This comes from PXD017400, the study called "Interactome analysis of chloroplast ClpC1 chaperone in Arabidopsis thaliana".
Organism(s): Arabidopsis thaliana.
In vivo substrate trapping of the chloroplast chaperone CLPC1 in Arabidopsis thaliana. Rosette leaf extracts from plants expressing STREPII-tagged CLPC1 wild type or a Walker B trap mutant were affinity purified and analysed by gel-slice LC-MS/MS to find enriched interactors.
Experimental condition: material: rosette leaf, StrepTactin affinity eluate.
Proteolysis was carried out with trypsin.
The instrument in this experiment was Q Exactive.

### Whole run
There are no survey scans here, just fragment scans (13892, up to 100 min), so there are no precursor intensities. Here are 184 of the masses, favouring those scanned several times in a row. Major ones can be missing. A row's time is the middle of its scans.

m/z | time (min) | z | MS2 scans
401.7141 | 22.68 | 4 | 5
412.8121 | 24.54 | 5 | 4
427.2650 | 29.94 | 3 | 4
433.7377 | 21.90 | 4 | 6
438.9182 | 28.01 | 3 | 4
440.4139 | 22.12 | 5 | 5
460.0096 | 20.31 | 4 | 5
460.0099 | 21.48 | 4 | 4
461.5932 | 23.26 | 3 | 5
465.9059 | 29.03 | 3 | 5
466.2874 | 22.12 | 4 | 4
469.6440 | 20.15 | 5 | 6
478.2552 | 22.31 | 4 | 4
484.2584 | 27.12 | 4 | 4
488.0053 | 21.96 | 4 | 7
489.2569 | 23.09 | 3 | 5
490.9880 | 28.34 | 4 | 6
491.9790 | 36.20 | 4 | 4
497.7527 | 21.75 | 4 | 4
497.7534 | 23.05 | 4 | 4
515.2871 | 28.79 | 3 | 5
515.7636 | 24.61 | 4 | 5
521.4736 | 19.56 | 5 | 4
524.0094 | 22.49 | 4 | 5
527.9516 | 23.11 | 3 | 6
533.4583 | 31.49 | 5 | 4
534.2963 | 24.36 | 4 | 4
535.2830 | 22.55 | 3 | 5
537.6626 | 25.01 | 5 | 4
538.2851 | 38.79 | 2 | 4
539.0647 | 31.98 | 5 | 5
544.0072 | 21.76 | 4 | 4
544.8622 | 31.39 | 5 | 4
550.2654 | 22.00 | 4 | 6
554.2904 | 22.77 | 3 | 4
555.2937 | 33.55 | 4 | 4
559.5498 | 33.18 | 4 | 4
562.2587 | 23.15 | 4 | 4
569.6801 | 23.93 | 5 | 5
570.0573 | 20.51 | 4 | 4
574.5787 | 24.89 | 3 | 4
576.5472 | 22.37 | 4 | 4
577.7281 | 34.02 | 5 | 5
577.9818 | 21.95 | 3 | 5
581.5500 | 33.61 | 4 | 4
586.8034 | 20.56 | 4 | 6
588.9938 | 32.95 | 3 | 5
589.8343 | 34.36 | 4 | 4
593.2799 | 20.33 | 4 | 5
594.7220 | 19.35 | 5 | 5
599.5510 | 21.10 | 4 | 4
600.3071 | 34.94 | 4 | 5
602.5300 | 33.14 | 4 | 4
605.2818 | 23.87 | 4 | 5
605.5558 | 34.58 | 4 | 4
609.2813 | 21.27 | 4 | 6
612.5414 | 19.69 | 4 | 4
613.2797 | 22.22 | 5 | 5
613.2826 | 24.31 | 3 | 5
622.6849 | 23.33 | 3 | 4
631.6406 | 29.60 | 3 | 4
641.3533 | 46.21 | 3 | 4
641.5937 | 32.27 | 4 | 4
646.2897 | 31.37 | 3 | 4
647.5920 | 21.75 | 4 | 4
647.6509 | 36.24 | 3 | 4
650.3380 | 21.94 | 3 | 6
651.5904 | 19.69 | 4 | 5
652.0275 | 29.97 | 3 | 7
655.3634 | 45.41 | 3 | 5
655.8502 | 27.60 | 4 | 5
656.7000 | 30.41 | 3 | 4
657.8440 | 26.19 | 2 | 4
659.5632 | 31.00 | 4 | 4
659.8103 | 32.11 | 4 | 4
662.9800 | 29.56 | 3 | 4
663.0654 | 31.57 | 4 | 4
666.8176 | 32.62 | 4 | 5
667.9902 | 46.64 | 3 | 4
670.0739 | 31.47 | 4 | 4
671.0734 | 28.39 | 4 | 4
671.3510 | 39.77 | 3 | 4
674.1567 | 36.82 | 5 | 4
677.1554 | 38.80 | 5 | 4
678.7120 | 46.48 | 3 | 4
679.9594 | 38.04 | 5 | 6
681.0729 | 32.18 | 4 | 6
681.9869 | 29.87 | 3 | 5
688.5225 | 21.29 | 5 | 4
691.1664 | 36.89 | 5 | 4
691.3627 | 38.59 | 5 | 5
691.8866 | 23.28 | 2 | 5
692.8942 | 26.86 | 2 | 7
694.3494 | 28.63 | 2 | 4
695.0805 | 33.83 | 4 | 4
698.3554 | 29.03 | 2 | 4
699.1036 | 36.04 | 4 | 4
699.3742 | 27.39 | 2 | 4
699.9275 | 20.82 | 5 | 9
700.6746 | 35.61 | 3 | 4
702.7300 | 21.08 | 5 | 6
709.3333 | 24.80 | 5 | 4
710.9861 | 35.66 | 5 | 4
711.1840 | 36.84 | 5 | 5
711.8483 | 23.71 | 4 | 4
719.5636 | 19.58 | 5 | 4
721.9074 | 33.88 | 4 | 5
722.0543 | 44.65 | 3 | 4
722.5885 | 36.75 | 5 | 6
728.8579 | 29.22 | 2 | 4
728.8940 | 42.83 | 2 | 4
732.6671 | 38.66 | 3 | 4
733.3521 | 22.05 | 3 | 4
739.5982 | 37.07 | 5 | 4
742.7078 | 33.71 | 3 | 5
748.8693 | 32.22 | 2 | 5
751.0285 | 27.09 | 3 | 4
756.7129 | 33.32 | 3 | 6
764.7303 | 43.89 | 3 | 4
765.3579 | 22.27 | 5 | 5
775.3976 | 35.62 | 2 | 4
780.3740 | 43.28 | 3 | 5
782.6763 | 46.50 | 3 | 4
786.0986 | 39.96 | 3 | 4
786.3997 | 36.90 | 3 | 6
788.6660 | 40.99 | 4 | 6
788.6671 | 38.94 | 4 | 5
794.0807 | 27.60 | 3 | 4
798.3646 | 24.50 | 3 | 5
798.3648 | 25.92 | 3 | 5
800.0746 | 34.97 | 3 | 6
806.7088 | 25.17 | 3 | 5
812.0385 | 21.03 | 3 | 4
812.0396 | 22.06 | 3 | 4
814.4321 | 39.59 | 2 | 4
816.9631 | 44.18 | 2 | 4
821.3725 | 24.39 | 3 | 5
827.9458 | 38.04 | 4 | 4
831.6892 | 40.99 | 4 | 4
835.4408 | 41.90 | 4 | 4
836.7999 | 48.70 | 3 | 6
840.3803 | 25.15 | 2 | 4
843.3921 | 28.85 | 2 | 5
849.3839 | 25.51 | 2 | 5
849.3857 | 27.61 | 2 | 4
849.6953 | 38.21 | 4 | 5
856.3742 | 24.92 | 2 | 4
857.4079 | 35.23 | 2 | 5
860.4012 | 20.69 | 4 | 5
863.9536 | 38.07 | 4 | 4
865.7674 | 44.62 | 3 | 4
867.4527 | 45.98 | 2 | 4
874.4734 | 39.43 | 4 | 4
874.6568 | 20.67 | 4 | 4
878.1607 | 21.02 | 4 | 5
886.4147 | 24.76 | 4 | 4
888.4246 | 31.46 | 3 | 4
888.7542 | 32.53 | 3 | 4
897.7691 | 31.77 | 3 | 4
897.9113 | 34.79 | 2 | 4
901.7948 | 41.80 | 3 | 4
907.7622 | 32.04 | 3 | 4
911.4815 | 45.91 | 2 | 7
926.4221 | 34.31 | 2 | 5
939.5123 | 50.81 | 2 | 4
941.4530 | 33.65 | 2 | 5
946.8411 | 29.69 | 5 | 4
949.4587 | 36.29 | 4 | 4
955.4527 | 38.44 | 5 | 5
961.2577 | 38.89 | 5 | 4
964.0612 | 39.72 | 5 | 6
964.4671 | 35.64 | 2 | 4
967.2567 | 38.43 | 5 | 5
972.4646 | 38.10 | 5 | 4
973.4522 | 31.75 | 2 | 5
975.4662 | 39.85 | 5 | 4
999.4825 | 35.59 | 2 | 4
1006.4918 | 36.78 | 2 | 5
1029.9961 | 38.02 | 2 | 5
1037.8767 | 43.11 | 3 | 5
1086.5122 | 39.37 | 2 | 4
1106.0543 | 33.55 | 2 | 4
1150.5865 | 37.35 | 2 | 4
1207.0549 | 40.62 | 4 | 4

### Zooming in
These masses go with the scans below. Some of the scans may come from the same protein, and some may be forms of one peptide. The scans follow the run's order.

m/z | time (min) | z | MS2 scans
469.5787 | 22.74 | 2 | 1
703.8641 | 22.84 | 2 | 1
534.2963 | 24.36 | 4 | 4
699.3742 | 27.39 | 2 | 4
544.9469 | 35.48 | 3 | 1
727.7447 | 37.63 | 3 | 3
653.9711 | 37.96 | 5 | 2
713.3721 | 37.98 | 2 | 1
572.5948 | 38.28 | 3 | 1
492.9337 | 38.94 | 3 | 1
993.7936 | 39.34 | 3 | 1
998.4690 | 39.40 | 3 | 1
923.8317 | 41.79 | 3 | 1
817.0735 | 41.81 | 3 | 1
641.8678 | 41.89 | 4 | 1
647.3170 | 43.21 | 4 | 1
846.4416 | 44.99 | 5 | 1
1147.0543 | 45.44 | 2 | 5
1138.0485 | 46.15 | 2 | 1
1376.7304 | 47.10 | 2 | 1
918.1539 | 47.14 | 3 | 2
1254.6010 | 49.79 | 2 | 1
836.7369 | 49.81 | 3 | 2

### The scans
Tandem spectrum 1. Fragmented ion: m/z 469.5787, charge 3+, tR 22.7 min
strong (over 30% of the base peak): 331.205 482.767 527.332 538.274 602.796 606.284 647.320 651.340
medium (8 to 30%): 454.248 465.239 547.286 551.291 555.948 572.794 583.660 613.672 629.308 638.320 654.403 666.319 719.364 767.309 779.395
Suggested sequence: LAEEGKLDPVVGR with an aluminium ion in place of three protons (+23.958 Da) (unlocalised)
Certainty: 90%
Explained peaks: 527.33 (y5); 647.32 (y12²⁺); 331.21 (y3); 482.77 (y9²⁺); 602.80 (y11-H2O²⁺); 538.27 (y10-H2O²⁺); 638.32 (y12-H2O²⁺); 454.25 (y8²⁺); 666.32 (y6); 547.29 (y10²⁺); 779.40 (y7)

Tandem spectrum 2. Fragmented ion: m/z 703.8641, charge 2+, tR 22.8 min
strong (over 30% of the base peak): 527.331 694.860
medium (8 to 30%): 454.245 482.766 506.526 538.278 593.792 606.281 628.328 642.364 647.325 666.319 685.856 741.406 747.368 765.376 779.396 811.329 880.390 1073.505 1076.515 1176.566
The same neutral mass as scan 1, at another charge and at about the same time. The peaks in common include that scan's y5, y6, y7, y8²⁺, y9²⁺ and y12²⁺.
Suggested sequence: LAEEGKLDPVVGR + an aluminium ion in place of three protons (+23.958 Da) (site open)
Certainty: 90%
Explained peaks: 527.33 (y5); 694.86 (parent-H2O²⁺); 538.28 (y10-H2O²⁺); 1076.52 (b10); 666.32 (y6); 779.40 (y7); 880.39 (b8); 741.41 (b7); 482.77 (y9²⁺); 454.25 (y8²⁺); 647.33 (y12²⁺); 628.33 (b6)

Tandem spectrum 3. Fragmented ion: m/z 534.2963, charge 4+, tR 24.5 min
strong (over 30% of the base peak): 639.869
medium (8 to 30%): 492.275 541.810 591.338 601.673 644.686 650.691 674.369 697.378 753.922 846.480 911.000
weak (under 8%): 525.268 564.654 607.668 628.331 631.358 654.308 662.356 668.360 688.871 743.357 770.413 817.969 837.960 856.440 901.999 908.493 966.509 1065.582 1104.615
Relative to scan 1, the neutral mass is about 727.44 Da heavier. Moved by the same mass, divided by the ion's charge: scan 1's y8²⁺ to 817.97 (y14²⁺ here), y9²⁺ to 846.48 (y15²⁺ here), y10²⁺ to 911.00 (y16²⁺ here).
Suggested sequence: LAEEGKLDPVVGRQPQIER
Certainty: 99%
Explained peaks: 639.87 (y11²⁺); 753.92 (y13²⁺); 541.81 (y9²⁺); 674.37 (y18³⁺); 697.38 (y12²⁺); 846.48 (y15²⁺); 650.69 (y17³⁺); 911.00 (y16²⁺); 492.28 (y8²⁺); 591.34 (y10²⁺); 607.67 (y16³⁺); 564.65 (y15³⁺); 631.36 (y11-NH3²⁺); 817.97 (y14²⁺); 856.44 (b8); 966.51 (y8-NH3); 1065.58 (y9-NH3); 770.41 (y6); 902.00 (y16-H2O²⁺); 837.96 (y15-NH3²⁺); 908.49 (y7-H2O); 628.33 (b6); 688.87 (y12-NH3²⁺)

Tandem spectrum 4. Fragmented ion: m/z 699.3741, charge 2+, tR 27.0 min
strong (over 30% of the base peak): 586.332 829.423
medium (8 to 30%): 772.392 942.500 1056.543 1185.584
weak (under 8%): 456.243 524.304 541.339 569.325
Suggested sequence: VLENLGADPSNIR
Certainty: 99%
Explained peaks: 586.33 (y5); 829.42 (y8); 1056.54 (y10); 1185.58 (y11); 942.50 (y9); 772.39 (y7); 456.24 (b4); 569.33 (b5)

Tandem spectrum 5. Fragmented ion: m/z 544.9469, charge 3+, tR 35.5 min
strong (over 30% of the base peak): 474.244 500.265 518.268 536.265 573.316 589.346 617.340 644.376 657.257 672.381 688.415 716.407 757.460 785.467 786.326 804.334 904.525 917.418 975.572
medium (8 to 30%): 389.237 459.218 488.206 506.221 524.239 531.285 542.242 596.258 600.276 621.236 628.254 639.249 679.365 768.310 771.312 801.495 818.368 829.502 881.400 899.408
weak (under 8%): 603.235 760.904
Suggested sequence: RPYTVVLFDEIEK + an aluminium ion in place of three protons (+23.958 Da) (site open)
Certainty: 90%
Explained peaks: 617.34 (b5); 716.41 (b6); 804.33 (y6); 917.42 (y7); 786.33 (y6-H2O); 500.27 (b4-H2O); 518.27 (b4); 657.26 (y5); 589.35 (a5); 688.42 (a6); 524.24 (y4-H2O); 459.22 (y7²⁺); 899.41 (y7-H2O); 829.50 (b7); 639.25 (y5-H2O); 389.24 (y3); 801.50 (a7); 542.24 (y4)

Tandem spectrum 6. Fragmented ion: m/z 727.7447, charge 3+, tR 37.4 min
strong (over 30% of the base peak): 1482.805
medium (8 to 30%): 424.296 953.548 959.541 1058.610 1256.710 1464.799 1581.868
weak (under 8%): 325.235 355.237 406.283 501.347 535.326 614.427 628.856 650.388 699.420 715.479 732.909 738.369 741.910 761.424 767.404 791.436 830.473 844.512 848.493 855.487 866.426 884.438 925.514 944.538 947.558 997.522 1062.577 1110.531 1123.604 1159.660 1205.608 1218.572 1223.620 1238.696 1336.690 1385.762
Suggested sequence: FQPVKVPEPTVDETIQILK
Certainty: 99%
Explained peaks: 1482.81 (y13); 1256.71 (y11); 959.54 (y8); 953.55 (y17²⁺); 1581.87 (y14); 1058.61 (y9); 1464.80 (y13-H2O); 628.86 (y11²⁺); 1159.66 (y10); 844.51 (y7); 650.39 (int(PVKVPE)); 855.49 (y15²⁺); 925.51 (b8); 715.48 (y6); 699.42 (b6); 501.35 (y4); 1385.76 (y12); 741.91 (y13²⁺); 614.43 (y5); 944.54 (y17-H2O²⁺); 1238.70 (y11-H2O); 791.44 (y14²⁺); 732.91 (y13-H2O²⁺); 1123.60 (b10)

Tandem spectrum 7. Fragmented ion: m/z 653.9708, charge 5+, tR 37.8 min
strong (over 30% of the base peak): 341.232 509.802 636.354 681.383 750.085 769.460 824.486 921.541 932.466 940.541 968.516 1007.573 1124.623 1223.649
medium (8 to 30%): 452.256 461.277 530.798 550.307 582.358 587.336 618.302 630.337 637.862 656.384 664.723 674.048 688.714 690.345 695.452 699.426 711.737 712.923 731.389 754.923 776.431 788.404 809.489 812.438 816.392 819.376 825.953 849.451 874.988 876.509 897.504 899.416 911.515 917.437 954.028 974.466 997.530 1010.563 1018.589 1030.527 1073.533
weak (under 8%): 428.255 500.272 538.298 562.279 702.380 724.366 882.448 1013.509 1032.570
Suggested sequence: ALKN[Deamidated]GIAVEKPIYNHVTGLLDPPELIQPPK
Certainty: 80%
Explained peaks: 750.09 (b21³⁺); 509.80 (y9²⁺); 1124.62 (b21²⁺); 921.54 (y8); 636.35 (b18³⁺); 824.49 (y7); 1007.57 (b10-H2O); 674.05 (b19³⁺); 461.28 (y8²⁺); 695.45 (y6); 897.50 (b9); 1010.56 (b19²⁺); 711.74 (b20³⁺); 874.99 (b16²⁺); 582.36 (y5); 1018.59 (y9); 954.03 (b18²⁺); 452.26 (y4-NH3); 428.26 (b4)

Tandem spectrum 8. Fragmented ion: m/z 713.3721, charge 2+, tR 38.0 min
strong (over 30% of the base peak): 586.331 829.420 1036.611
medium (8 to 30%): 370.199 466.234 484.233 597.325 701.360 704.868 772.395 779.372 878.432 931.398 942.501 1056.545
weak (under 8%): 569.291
Compared with scan 4, the neutral mass is about 28.00 Da heavier. The peaks in common include that scan's y5, y7, y8, y9 and y10. Shifted by that mass: that scan's b5 to 597.33.
Suggested sequence: [Formyl]-VLENLGADPSNIR
Certainty: 90%
Explained peaks: 586.33 (y5); 829.42 (y8); 370.20 (b3); 1056.55 (y10); 942.50 (y9); 701.36 (y6); 772.40 (y7); 597.33 (b5); 466.23 (b4-H2O)

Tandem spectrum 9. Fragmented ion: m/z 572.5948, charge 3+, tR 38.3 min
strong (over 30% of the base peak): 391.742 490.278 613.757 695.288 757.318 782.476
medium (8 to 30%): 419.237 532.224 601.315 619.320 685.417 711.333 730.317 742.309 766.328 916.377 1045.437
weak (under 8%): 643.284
Suggested sequence: ALAAYYFGSEEAMIR plus an aluminium ion in place of three protons (+23.958 Da), site not determined
Certainty: 90%
Explained peaks: 613.76 (y10²⁺); 695.29 (y11²⁺); 490.28 (y4); 757.32 (y13-H2O²⁺); 601.32 (y5-H2O); 419.24 (y3); 619.32 (y5); 766.33 (y13²⁺); 1045.44 (y9-H2O); 532.22 (y9²⁺); 916.38 (y8)

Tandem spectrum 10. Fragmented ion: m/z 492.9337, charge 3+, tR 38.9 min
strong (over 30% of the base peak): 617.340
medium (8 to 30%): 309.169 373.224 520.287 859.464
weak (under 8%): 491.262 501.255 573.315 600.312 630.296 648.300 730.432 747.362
Suggested sequence: GSGFVAVEIPFTPR
Certainty: 90%
Explained peaks: 617.34 (y5); 309.17 (y5²⁺); 520.29 (y4); 859.46 (y7); 373.22 (y3); 730.43 (y6); 600.31 (b7-H2O); 501.26 (b6-H2O); 747.36 (b8)

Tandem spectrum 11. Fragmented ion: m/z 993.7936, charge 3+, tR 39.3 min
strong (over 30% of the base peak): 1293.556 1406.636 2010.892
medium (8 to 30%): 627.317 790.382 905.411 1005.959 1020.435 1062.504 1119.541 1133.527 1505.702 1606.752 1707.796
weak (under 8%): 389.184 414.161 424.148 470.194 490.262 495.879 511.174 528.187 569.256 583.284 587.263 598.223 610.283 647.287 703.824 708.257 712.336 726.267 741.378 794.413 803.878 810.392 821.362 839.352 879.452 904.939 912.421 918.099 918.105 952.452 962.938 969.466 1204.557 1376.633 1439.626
Suggested sequence: GGNPDSNTLISDTTTVIC[Carbamidomethyl]LDDYHSLDR
Certainty: 99%
Explained peaks: 1406.64 (y11); 1293.56 (y10); 2010.89 (y17); 1133.53 (y9); 1005.96 (y17²⁺); 1505.70 (y12); 1062.50 (y18²⁺); 1020.44 (y8); 1606.75 (y13); 1707.80 (y14); 905.41 (y7); 790.38 (y6); 627.32 (y5); 490.26 (y4); 647.29 (y10²⁺); 904.94 (y15²⁺); 703.82 (y11²⁺); 839.35 (b9-NH3); 969.47 (b10); 414.16 (int(NPDS)); 726.27 (b8-NH3); 952.45 (b10-NH3); 424.15 (b5-NH3); 803.88 (y13²⁺); 511.17 (b6-NH3)

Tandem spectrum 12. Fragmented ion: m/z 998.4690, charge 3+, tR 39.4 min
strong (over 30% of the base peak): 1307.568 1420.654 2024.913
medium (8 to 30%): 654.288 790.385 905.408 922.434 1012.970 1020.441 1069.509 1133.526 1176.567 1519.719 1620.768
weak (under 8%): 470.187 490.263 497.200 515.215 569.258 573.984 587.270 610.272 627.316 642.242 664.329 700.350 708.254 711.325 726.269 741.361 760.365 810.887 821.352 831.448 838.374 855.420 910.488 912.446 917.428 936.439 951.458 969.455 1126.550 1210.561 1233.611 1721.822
Against scan 11, this peptide measures about 14.03 Da heavier. Recurring here: scan 11's b10, y4, y5, y6, y7, y8 and y9. Moved by the same mass, divided by the ion's charge: scan 11's y10 to 1307.57, y10²⁺ to 654.29, y11 to 1420.65, y12 to 1519.72, y13 to 1620.77.
Suggested sequence: GGNPDSNTLISDTTTVIC[Propionamide]LDDYHSLDR
Certainty: 90%
Explained peaks: 1307.57 (y10); 1420.65 (y11); 2024.91 (y17); 1519.72 (y12); 1133.53 (y9); 1020.44 (y8); 1012.97 (y17²⁺); 1620.77 (y13); 1069.51 (y18²⁺); 905.41 (y7); 790.39 (y6); 654.29 (y10²⁺); 922.43 (y24³⁺); 1176.57 (y20²⁺); 627.32 (y5); 1721.82 (y14); 490.26 (y4); 838.37 (b9-H2O); 810.89 (y13²⁺); 969.46 (b10); 1233.61 (y21²⁺); 726.27 (b8-NH3); 760.37 (y12²⁺); 951.46 (b10-H2O); 642.24 (b7)

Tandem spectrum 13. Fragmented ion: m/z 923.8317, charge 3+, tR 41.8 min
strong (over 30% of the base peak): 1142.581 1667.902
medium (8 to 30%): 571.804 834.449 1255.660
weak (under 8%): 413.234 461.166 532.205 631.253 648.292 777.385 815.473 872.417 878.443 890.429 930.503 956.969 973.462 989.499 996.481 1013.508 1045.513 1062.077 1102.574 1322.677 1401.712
Suggested sequence: QYADAVIEVLPTTLIPDDNEGKVLR
Certainty: 90%
Explained peaks: 1142.58 (y10); 1667.90 (y15); 1255.66 (y11); 571.80 (y10²⁺); 834.45 (y15²⁺); 989.50 (b9); 890.43 (b8); 532.21 (b5-NH3); 1401.71 (b13); 461.17 (b4-NH3); 815.47 (y7); 648.29 (b6); 930.50 (y8); 1102.57 (b10); 1045.51 (y9); 872.42 (b8-H2O)

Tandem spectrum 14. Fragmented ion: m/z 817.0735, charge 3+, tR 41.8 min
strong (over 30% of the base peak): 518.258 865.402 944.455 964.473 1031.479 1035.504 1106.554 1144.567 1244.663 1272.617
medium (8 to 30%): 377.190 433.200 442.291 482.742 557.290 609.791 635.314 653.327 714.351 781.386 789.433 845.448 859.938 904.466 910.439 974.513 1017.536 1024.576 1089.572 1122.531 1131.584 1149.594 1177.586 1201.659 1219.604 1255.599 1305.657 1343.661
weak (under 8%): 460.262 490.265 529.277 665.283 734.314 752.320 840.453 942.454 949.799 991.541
Suggested sequence: RYTDESLVAAAQLSYQYISDR
Certainty: 99%
Explained peaks: 1031.48 (y8); 865.40 (b7); 1144.57 (y9); 964.47 (b8); 1035.50 (b9); 1272.62 (y10); 1106.55 (b10); 518.26 (b9²⁺); 944.46 (y7); 1343.66 (y11); 1305.66 (b12); 482.74 (b8²⁺); 635.31 (y5-H2O); 1177.59 (b11); 1255.60 (y10-NH3); 653.33 (y5); 433.20 (b7²⁺); 781.39 (y6); 1149.59 (a11); 752.32 (b6); 840.45 (y15-H2O²⁺); 734.31 (b6-H2O); 490.27 (y4); 665.28 (b5)

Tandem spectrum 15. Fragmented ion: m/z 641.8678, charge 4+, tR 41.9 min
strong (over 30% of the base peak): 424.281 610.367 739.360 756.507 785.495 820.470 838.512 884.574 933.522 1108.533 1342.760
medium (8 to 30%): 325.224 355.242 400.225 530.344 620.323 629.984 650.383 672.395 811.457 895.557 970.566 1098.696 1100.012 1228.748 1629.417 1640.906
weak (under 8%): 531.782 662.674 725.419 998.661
Suggested sequence: FQPVKVPEPTVDETIQILK[Carbamidomethyl]GLR
Certainty: 35%
Explained peaks: 820.47 (y14²⁺); 933.52 (y16²⁺); 884.57 (y7); 1342.76 (y11); 756.51 (y6); 811.46 (y14-H2O²⁺); 1098.70 (y9); 325.22 (int(PVK)); 530.34 (y4); 650.38 (int(PVKVPE))

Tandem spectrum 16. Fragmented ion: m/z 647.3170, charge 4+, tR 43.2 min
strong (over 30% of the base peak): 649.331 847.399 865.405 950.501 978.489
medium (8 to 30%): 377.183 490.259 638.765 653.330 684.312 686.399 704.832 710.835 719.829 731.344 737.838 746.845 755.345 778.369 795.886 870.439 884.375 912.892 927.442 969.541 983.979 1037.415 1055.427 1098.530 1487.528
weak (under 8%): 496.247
Suggested sequence: unassigned

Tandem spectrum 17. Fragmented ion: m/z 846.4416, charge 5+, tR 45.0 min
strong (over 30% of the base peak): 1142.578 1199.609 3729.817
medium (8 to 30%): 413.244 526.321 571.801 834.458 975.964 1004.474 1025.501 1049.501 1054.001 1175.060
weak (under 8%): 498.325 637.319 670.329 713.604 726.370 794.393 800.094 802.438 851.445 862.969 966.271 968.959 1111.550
Suggested sequence: KPDFDAFIDPQK[Carbamidomethyl]QYADAVIEVLPTTLIPDDNEGKVLR
Certainty: 30%
Explained peaks: 1142.58 (y10); 834.46 (y15²⁺); 1175.06 (b20²⁺); 1004.47 (b17²⁺); 1054.00 (b18²⁺); 571.80 (y10²⁺); 526.32 (int(PTTLI)); 1049.50 (b9); 968.96 (b16²⁺); 794.39 (b13²⁺)

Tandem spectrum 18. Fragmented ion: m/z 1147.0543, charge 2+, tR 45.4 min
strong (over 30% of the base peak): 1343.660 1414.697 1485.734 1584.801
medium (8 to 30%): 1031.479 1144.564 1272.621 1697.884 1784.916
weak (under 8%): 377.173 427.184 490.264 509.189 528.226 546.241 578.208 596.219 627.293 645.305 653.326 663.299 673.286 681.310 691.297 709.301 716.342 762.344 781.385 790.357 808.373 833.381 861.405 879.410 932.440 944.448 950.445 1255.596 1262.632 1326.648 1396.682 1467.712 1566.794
Compared with scan 14, this peptide measures about 156.10 Da lighter. Recurring here: scan 14's y4, y5, y6, y7, y8, y9, y10 and y11. Moved by the same mass: that scan's b5 to 509.19 (b4 here), b6 to 596.22 (b5 here), b7 to 709.30 (b6 here), b8 to 808.37 (b7 here), b9 to 879.41 (b8 here).
Suggested sequence: YTDESLVAAAQLSYQYISDR
Certainty: 99%
Explained peaks: 1485.73 (y13); 1414.70 (y12); 1584.80 (y14); 1343.66 (y11); 1272.62 (y10); 1031.48 (y8); 1144.56 (y9); 1697.88 (y15); 1784.92 (y16); 944.45 (y7); 1467.71 (y13-H2O); 653.33 (y5); 691.30 (b6-H2O); 781.39 (y6); 1255.60 (y10-NH3); 709.30 (b6); 1566.79 (y14-H2O); 1396.68 (y12-H2O); 509.19 (b4); 790.36 (b7-H2O); 950.45 (b9); 681.31 (a6); 808.37 (b7); 879.41 (b8); 490.26 (y4); 578.21 (b5-H2O); 596.22 (b5); 861.41 (b8-H2O); 1262.63 (b12); 932.44 (b9-H2O)

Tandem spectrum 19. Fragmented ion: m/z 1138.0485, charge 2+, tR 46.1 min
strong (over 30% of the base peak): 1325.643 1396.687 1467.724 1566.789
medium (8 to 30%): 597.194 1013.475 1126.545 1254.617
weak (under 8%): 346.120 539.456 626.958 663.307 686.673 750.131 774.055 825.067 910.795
Suggested sequence: YTDESLVAAAQLSYQYISD[Dehydrated]R
Certainty: 25%
Alternative assignments: YTDESLVAAAQLSYQYIS[Dehydrated]DR (5%); YTDESLVAAAQLS[Dehydrated]YQYISDR (5%)
Same sequence; the site is what is uncertain.
Explained peaks (first sequence): 1467.72 (y13); 1566.79 (y14); 1396.69 (y12); 1325.64 (y11); 1254.62 (y10); 1013.48 (y8); 1126.55 (y9)

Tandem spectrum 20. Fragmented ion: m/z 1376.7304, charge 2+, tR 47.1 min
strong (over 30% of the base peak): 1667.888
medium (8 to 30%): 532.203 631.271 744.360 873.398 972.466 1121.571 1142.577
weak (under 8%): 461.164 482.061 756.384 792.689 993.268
Compared with scan 13, this peptide measures about 17.03 Da lighter. Recurring here: that scan's y10 and y15. Shifted by that mass: that scan's b6 to 631.27, b8 to 873.40, b9 to 972.47.
Suggested sequence: [Gln->pyro-Glu]-QYADAVIEVLPTTLIPDDNEGKVLR
Certainty: 90%
Explained peaks: 1667.89 (y15); 1142.58 (y10); 873.40 (b8); 631.27 (b6); 744.36 (b7); 532.20 (b5); 972.47 (b9); 461.16 (b4)

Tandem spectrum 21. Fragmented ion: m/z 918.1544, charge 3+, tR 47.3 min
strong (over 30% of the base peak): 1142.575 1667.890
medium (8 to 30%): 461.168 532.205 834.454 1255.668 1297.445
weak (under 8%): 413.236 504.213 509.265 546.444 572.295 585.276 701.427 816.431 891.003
Same neutral mass as scan 20, in a different charge state and at about the same time. Recurring here: scan 20's b4, b5, y10 and y15.
Suggested sequence: [Gln->pyro-Glu]-QYADAVIEVLPTTLIPDDNEGKVLR
Certainty: 90%
Explained peaks: 1142.58 (y10); 1667.89 (y15); 461.17 (b4); 532.21 (b5); 1255.67 (y11); 834.45 (y15²⁺); 891.00 (y16²⁺); 504.21 (a5); 701.43 (y6)

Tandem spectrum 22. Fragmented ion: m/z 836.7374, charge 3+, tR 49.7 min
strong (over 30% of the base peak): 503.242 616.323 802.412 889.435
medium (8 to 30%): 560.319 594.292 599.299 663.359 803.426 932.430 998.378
Suggested sequence: YFSPVYLFDEGSTISWIPC[Carbamidomethyl]GR[Methyl]
Certainty: 40%
Explained peaks: 503.24 (y4); 889.44 (y7); 802.41 (y6); 616.32 (y5); 594.29 (b5); 599.30 (y5-NH3)

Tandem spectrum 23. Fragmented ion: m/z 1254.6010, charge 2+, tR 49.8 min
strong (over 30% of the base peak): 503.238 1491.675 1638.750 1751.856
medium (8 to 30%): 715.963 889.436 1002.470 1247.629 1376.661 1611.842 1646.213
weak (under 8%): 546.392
Suggested sequence: YFSPVYLFDEGSTISWIPC[Carbamidomethyl]GR[Methyl]
Certainty: 40%
Explained peaks: 1638.75 (y14); 1751.86 (y15); 1491.68 (y13); 503.24 (y4); 1376.66 (y12); 1247.63 (y11); 889.44 (y7)

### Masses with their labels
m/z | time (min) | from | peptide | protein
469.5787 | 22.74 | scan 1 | LAEEGKLDPVVGR plus an aluminium ion in place of three protons (+23.958 Da), site not determined | CLPC1 (or a close relative)
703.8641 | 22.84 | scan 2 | LAEEGKLDPVVGR plus an aluminium ion in place of three protons (+23.958 Da), site not determined | CLPC1 (or a close relative)
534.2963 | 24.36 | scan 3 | LAEEGKLDPVVGRQPQIER | CLPC1 (or a close relative)
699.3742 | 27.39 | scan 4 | VLENLGADPSNIR | CLPC1 (or a close relative)
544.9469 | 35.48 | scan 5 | RPYTVVLFDEIEK, carrying an aluminium ion in place of three protons (+23.958 Da) at an undetermined site | CLPC1
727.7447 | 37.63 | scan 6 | FQPVKVPEPTVDETIQILK | CLPC1
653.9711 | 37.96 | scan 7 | ALKN[Deamidated]GIAVEKPIYNHVTGLLDPPELIQPPK (uncertain) | At1g32060, if the peptide is right
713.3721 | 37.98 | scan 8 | [Formyl]-VLENLGADPSNIR | CLPC1 (or a close relative)
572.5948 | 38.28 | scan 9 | ALAAYYFGSEEAMIR and an aluminium ion in place of three protons (+23.958 Da), position not fixed by the fragments | CLPC1 (or a close relative)
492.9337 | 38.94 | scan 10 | GSGFVAVEIPFTPR | CLPC1 (or a close relative)
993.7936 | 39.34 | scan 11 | GGNPDSNTLISDTTTVIC[Carbamidomethyl]LDDYHSLDR | At1g32060
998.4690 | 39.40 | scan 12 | GGNPDSNTLISDTTTVIC[Propionamide]LDDYHSLDR | At1g32060
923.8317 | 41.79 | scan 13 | QYADAVIEVLPTTLIPDDNEGKVLR | At1g32060
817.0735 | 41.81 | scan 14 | RYTDESLVAAAQLSYQYISDR | CLPC1
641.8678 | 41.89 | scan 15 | FQPVKVPEPTVDETIQILK[Carbamidomethyl]GLR (only a guess) | CLPC1, if the peptide is right
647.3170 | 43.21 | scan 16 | unassigned | -
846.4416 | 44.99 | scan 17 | KPDFDAFIDPQK[Carbamidomethyl]QYADAVIEVLPTTLIPDDNEGKVLR (only a guess) | At1g32060, if the peptide is right
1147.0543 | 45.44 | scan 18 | YTDESLVAAAQLSYQYISDR | CLPC1
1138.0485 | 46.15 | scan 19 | YTDESLVAAAQLSYQYISD[Dehydrated]R (only a guess) | CLPC1, if the peptide is right
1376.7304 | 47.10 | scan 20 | [Gln->pyro-Glu]-QYADAVIEVLPTTLIPDDNEGKVLR | At1g32060
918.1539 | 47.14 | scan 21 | [Gln->pyro-Glu]-QYADAVIEVLPTTLIPDDNEGKVLR | At1g32060
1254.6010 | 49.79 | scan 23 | YFSPVYLFDEGSTISWIPC[Carbamidomethyl]GR[Methyl] (only a guess) | At1g32060, if the peptide is right
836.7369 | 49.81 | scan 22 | YFSPVYLFDEGSTISWIPC[Carbamidomethyl]GR[Methyl] (only a guess) | At1g32060, if the peptide is right

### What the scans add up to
- Scans 1, 2, 3, 4, 5, 6, 8, 9, 10, 14 and 18: 9 peptides of Chaperone protein ClpC1, chloroplastic (CLPC1, Q9FI56). These scans cover residues 163-176, 216-228, 267-285, 428-446, 459-479, 657-671 and 709-721 of its 929 residues. 5 of the peptides could also come from a close relative. Scans 15 and 19 may belong here too.
- Scans 11, 12, 13, 20 and 21: 2 peptides of Phosphoribulokinase, chloroplastic (At1g32060, P25697). These scans cover residues 83-109 and 236-260 of its 395 residues. Scans 7, 17, 22 and 23 may belong here too.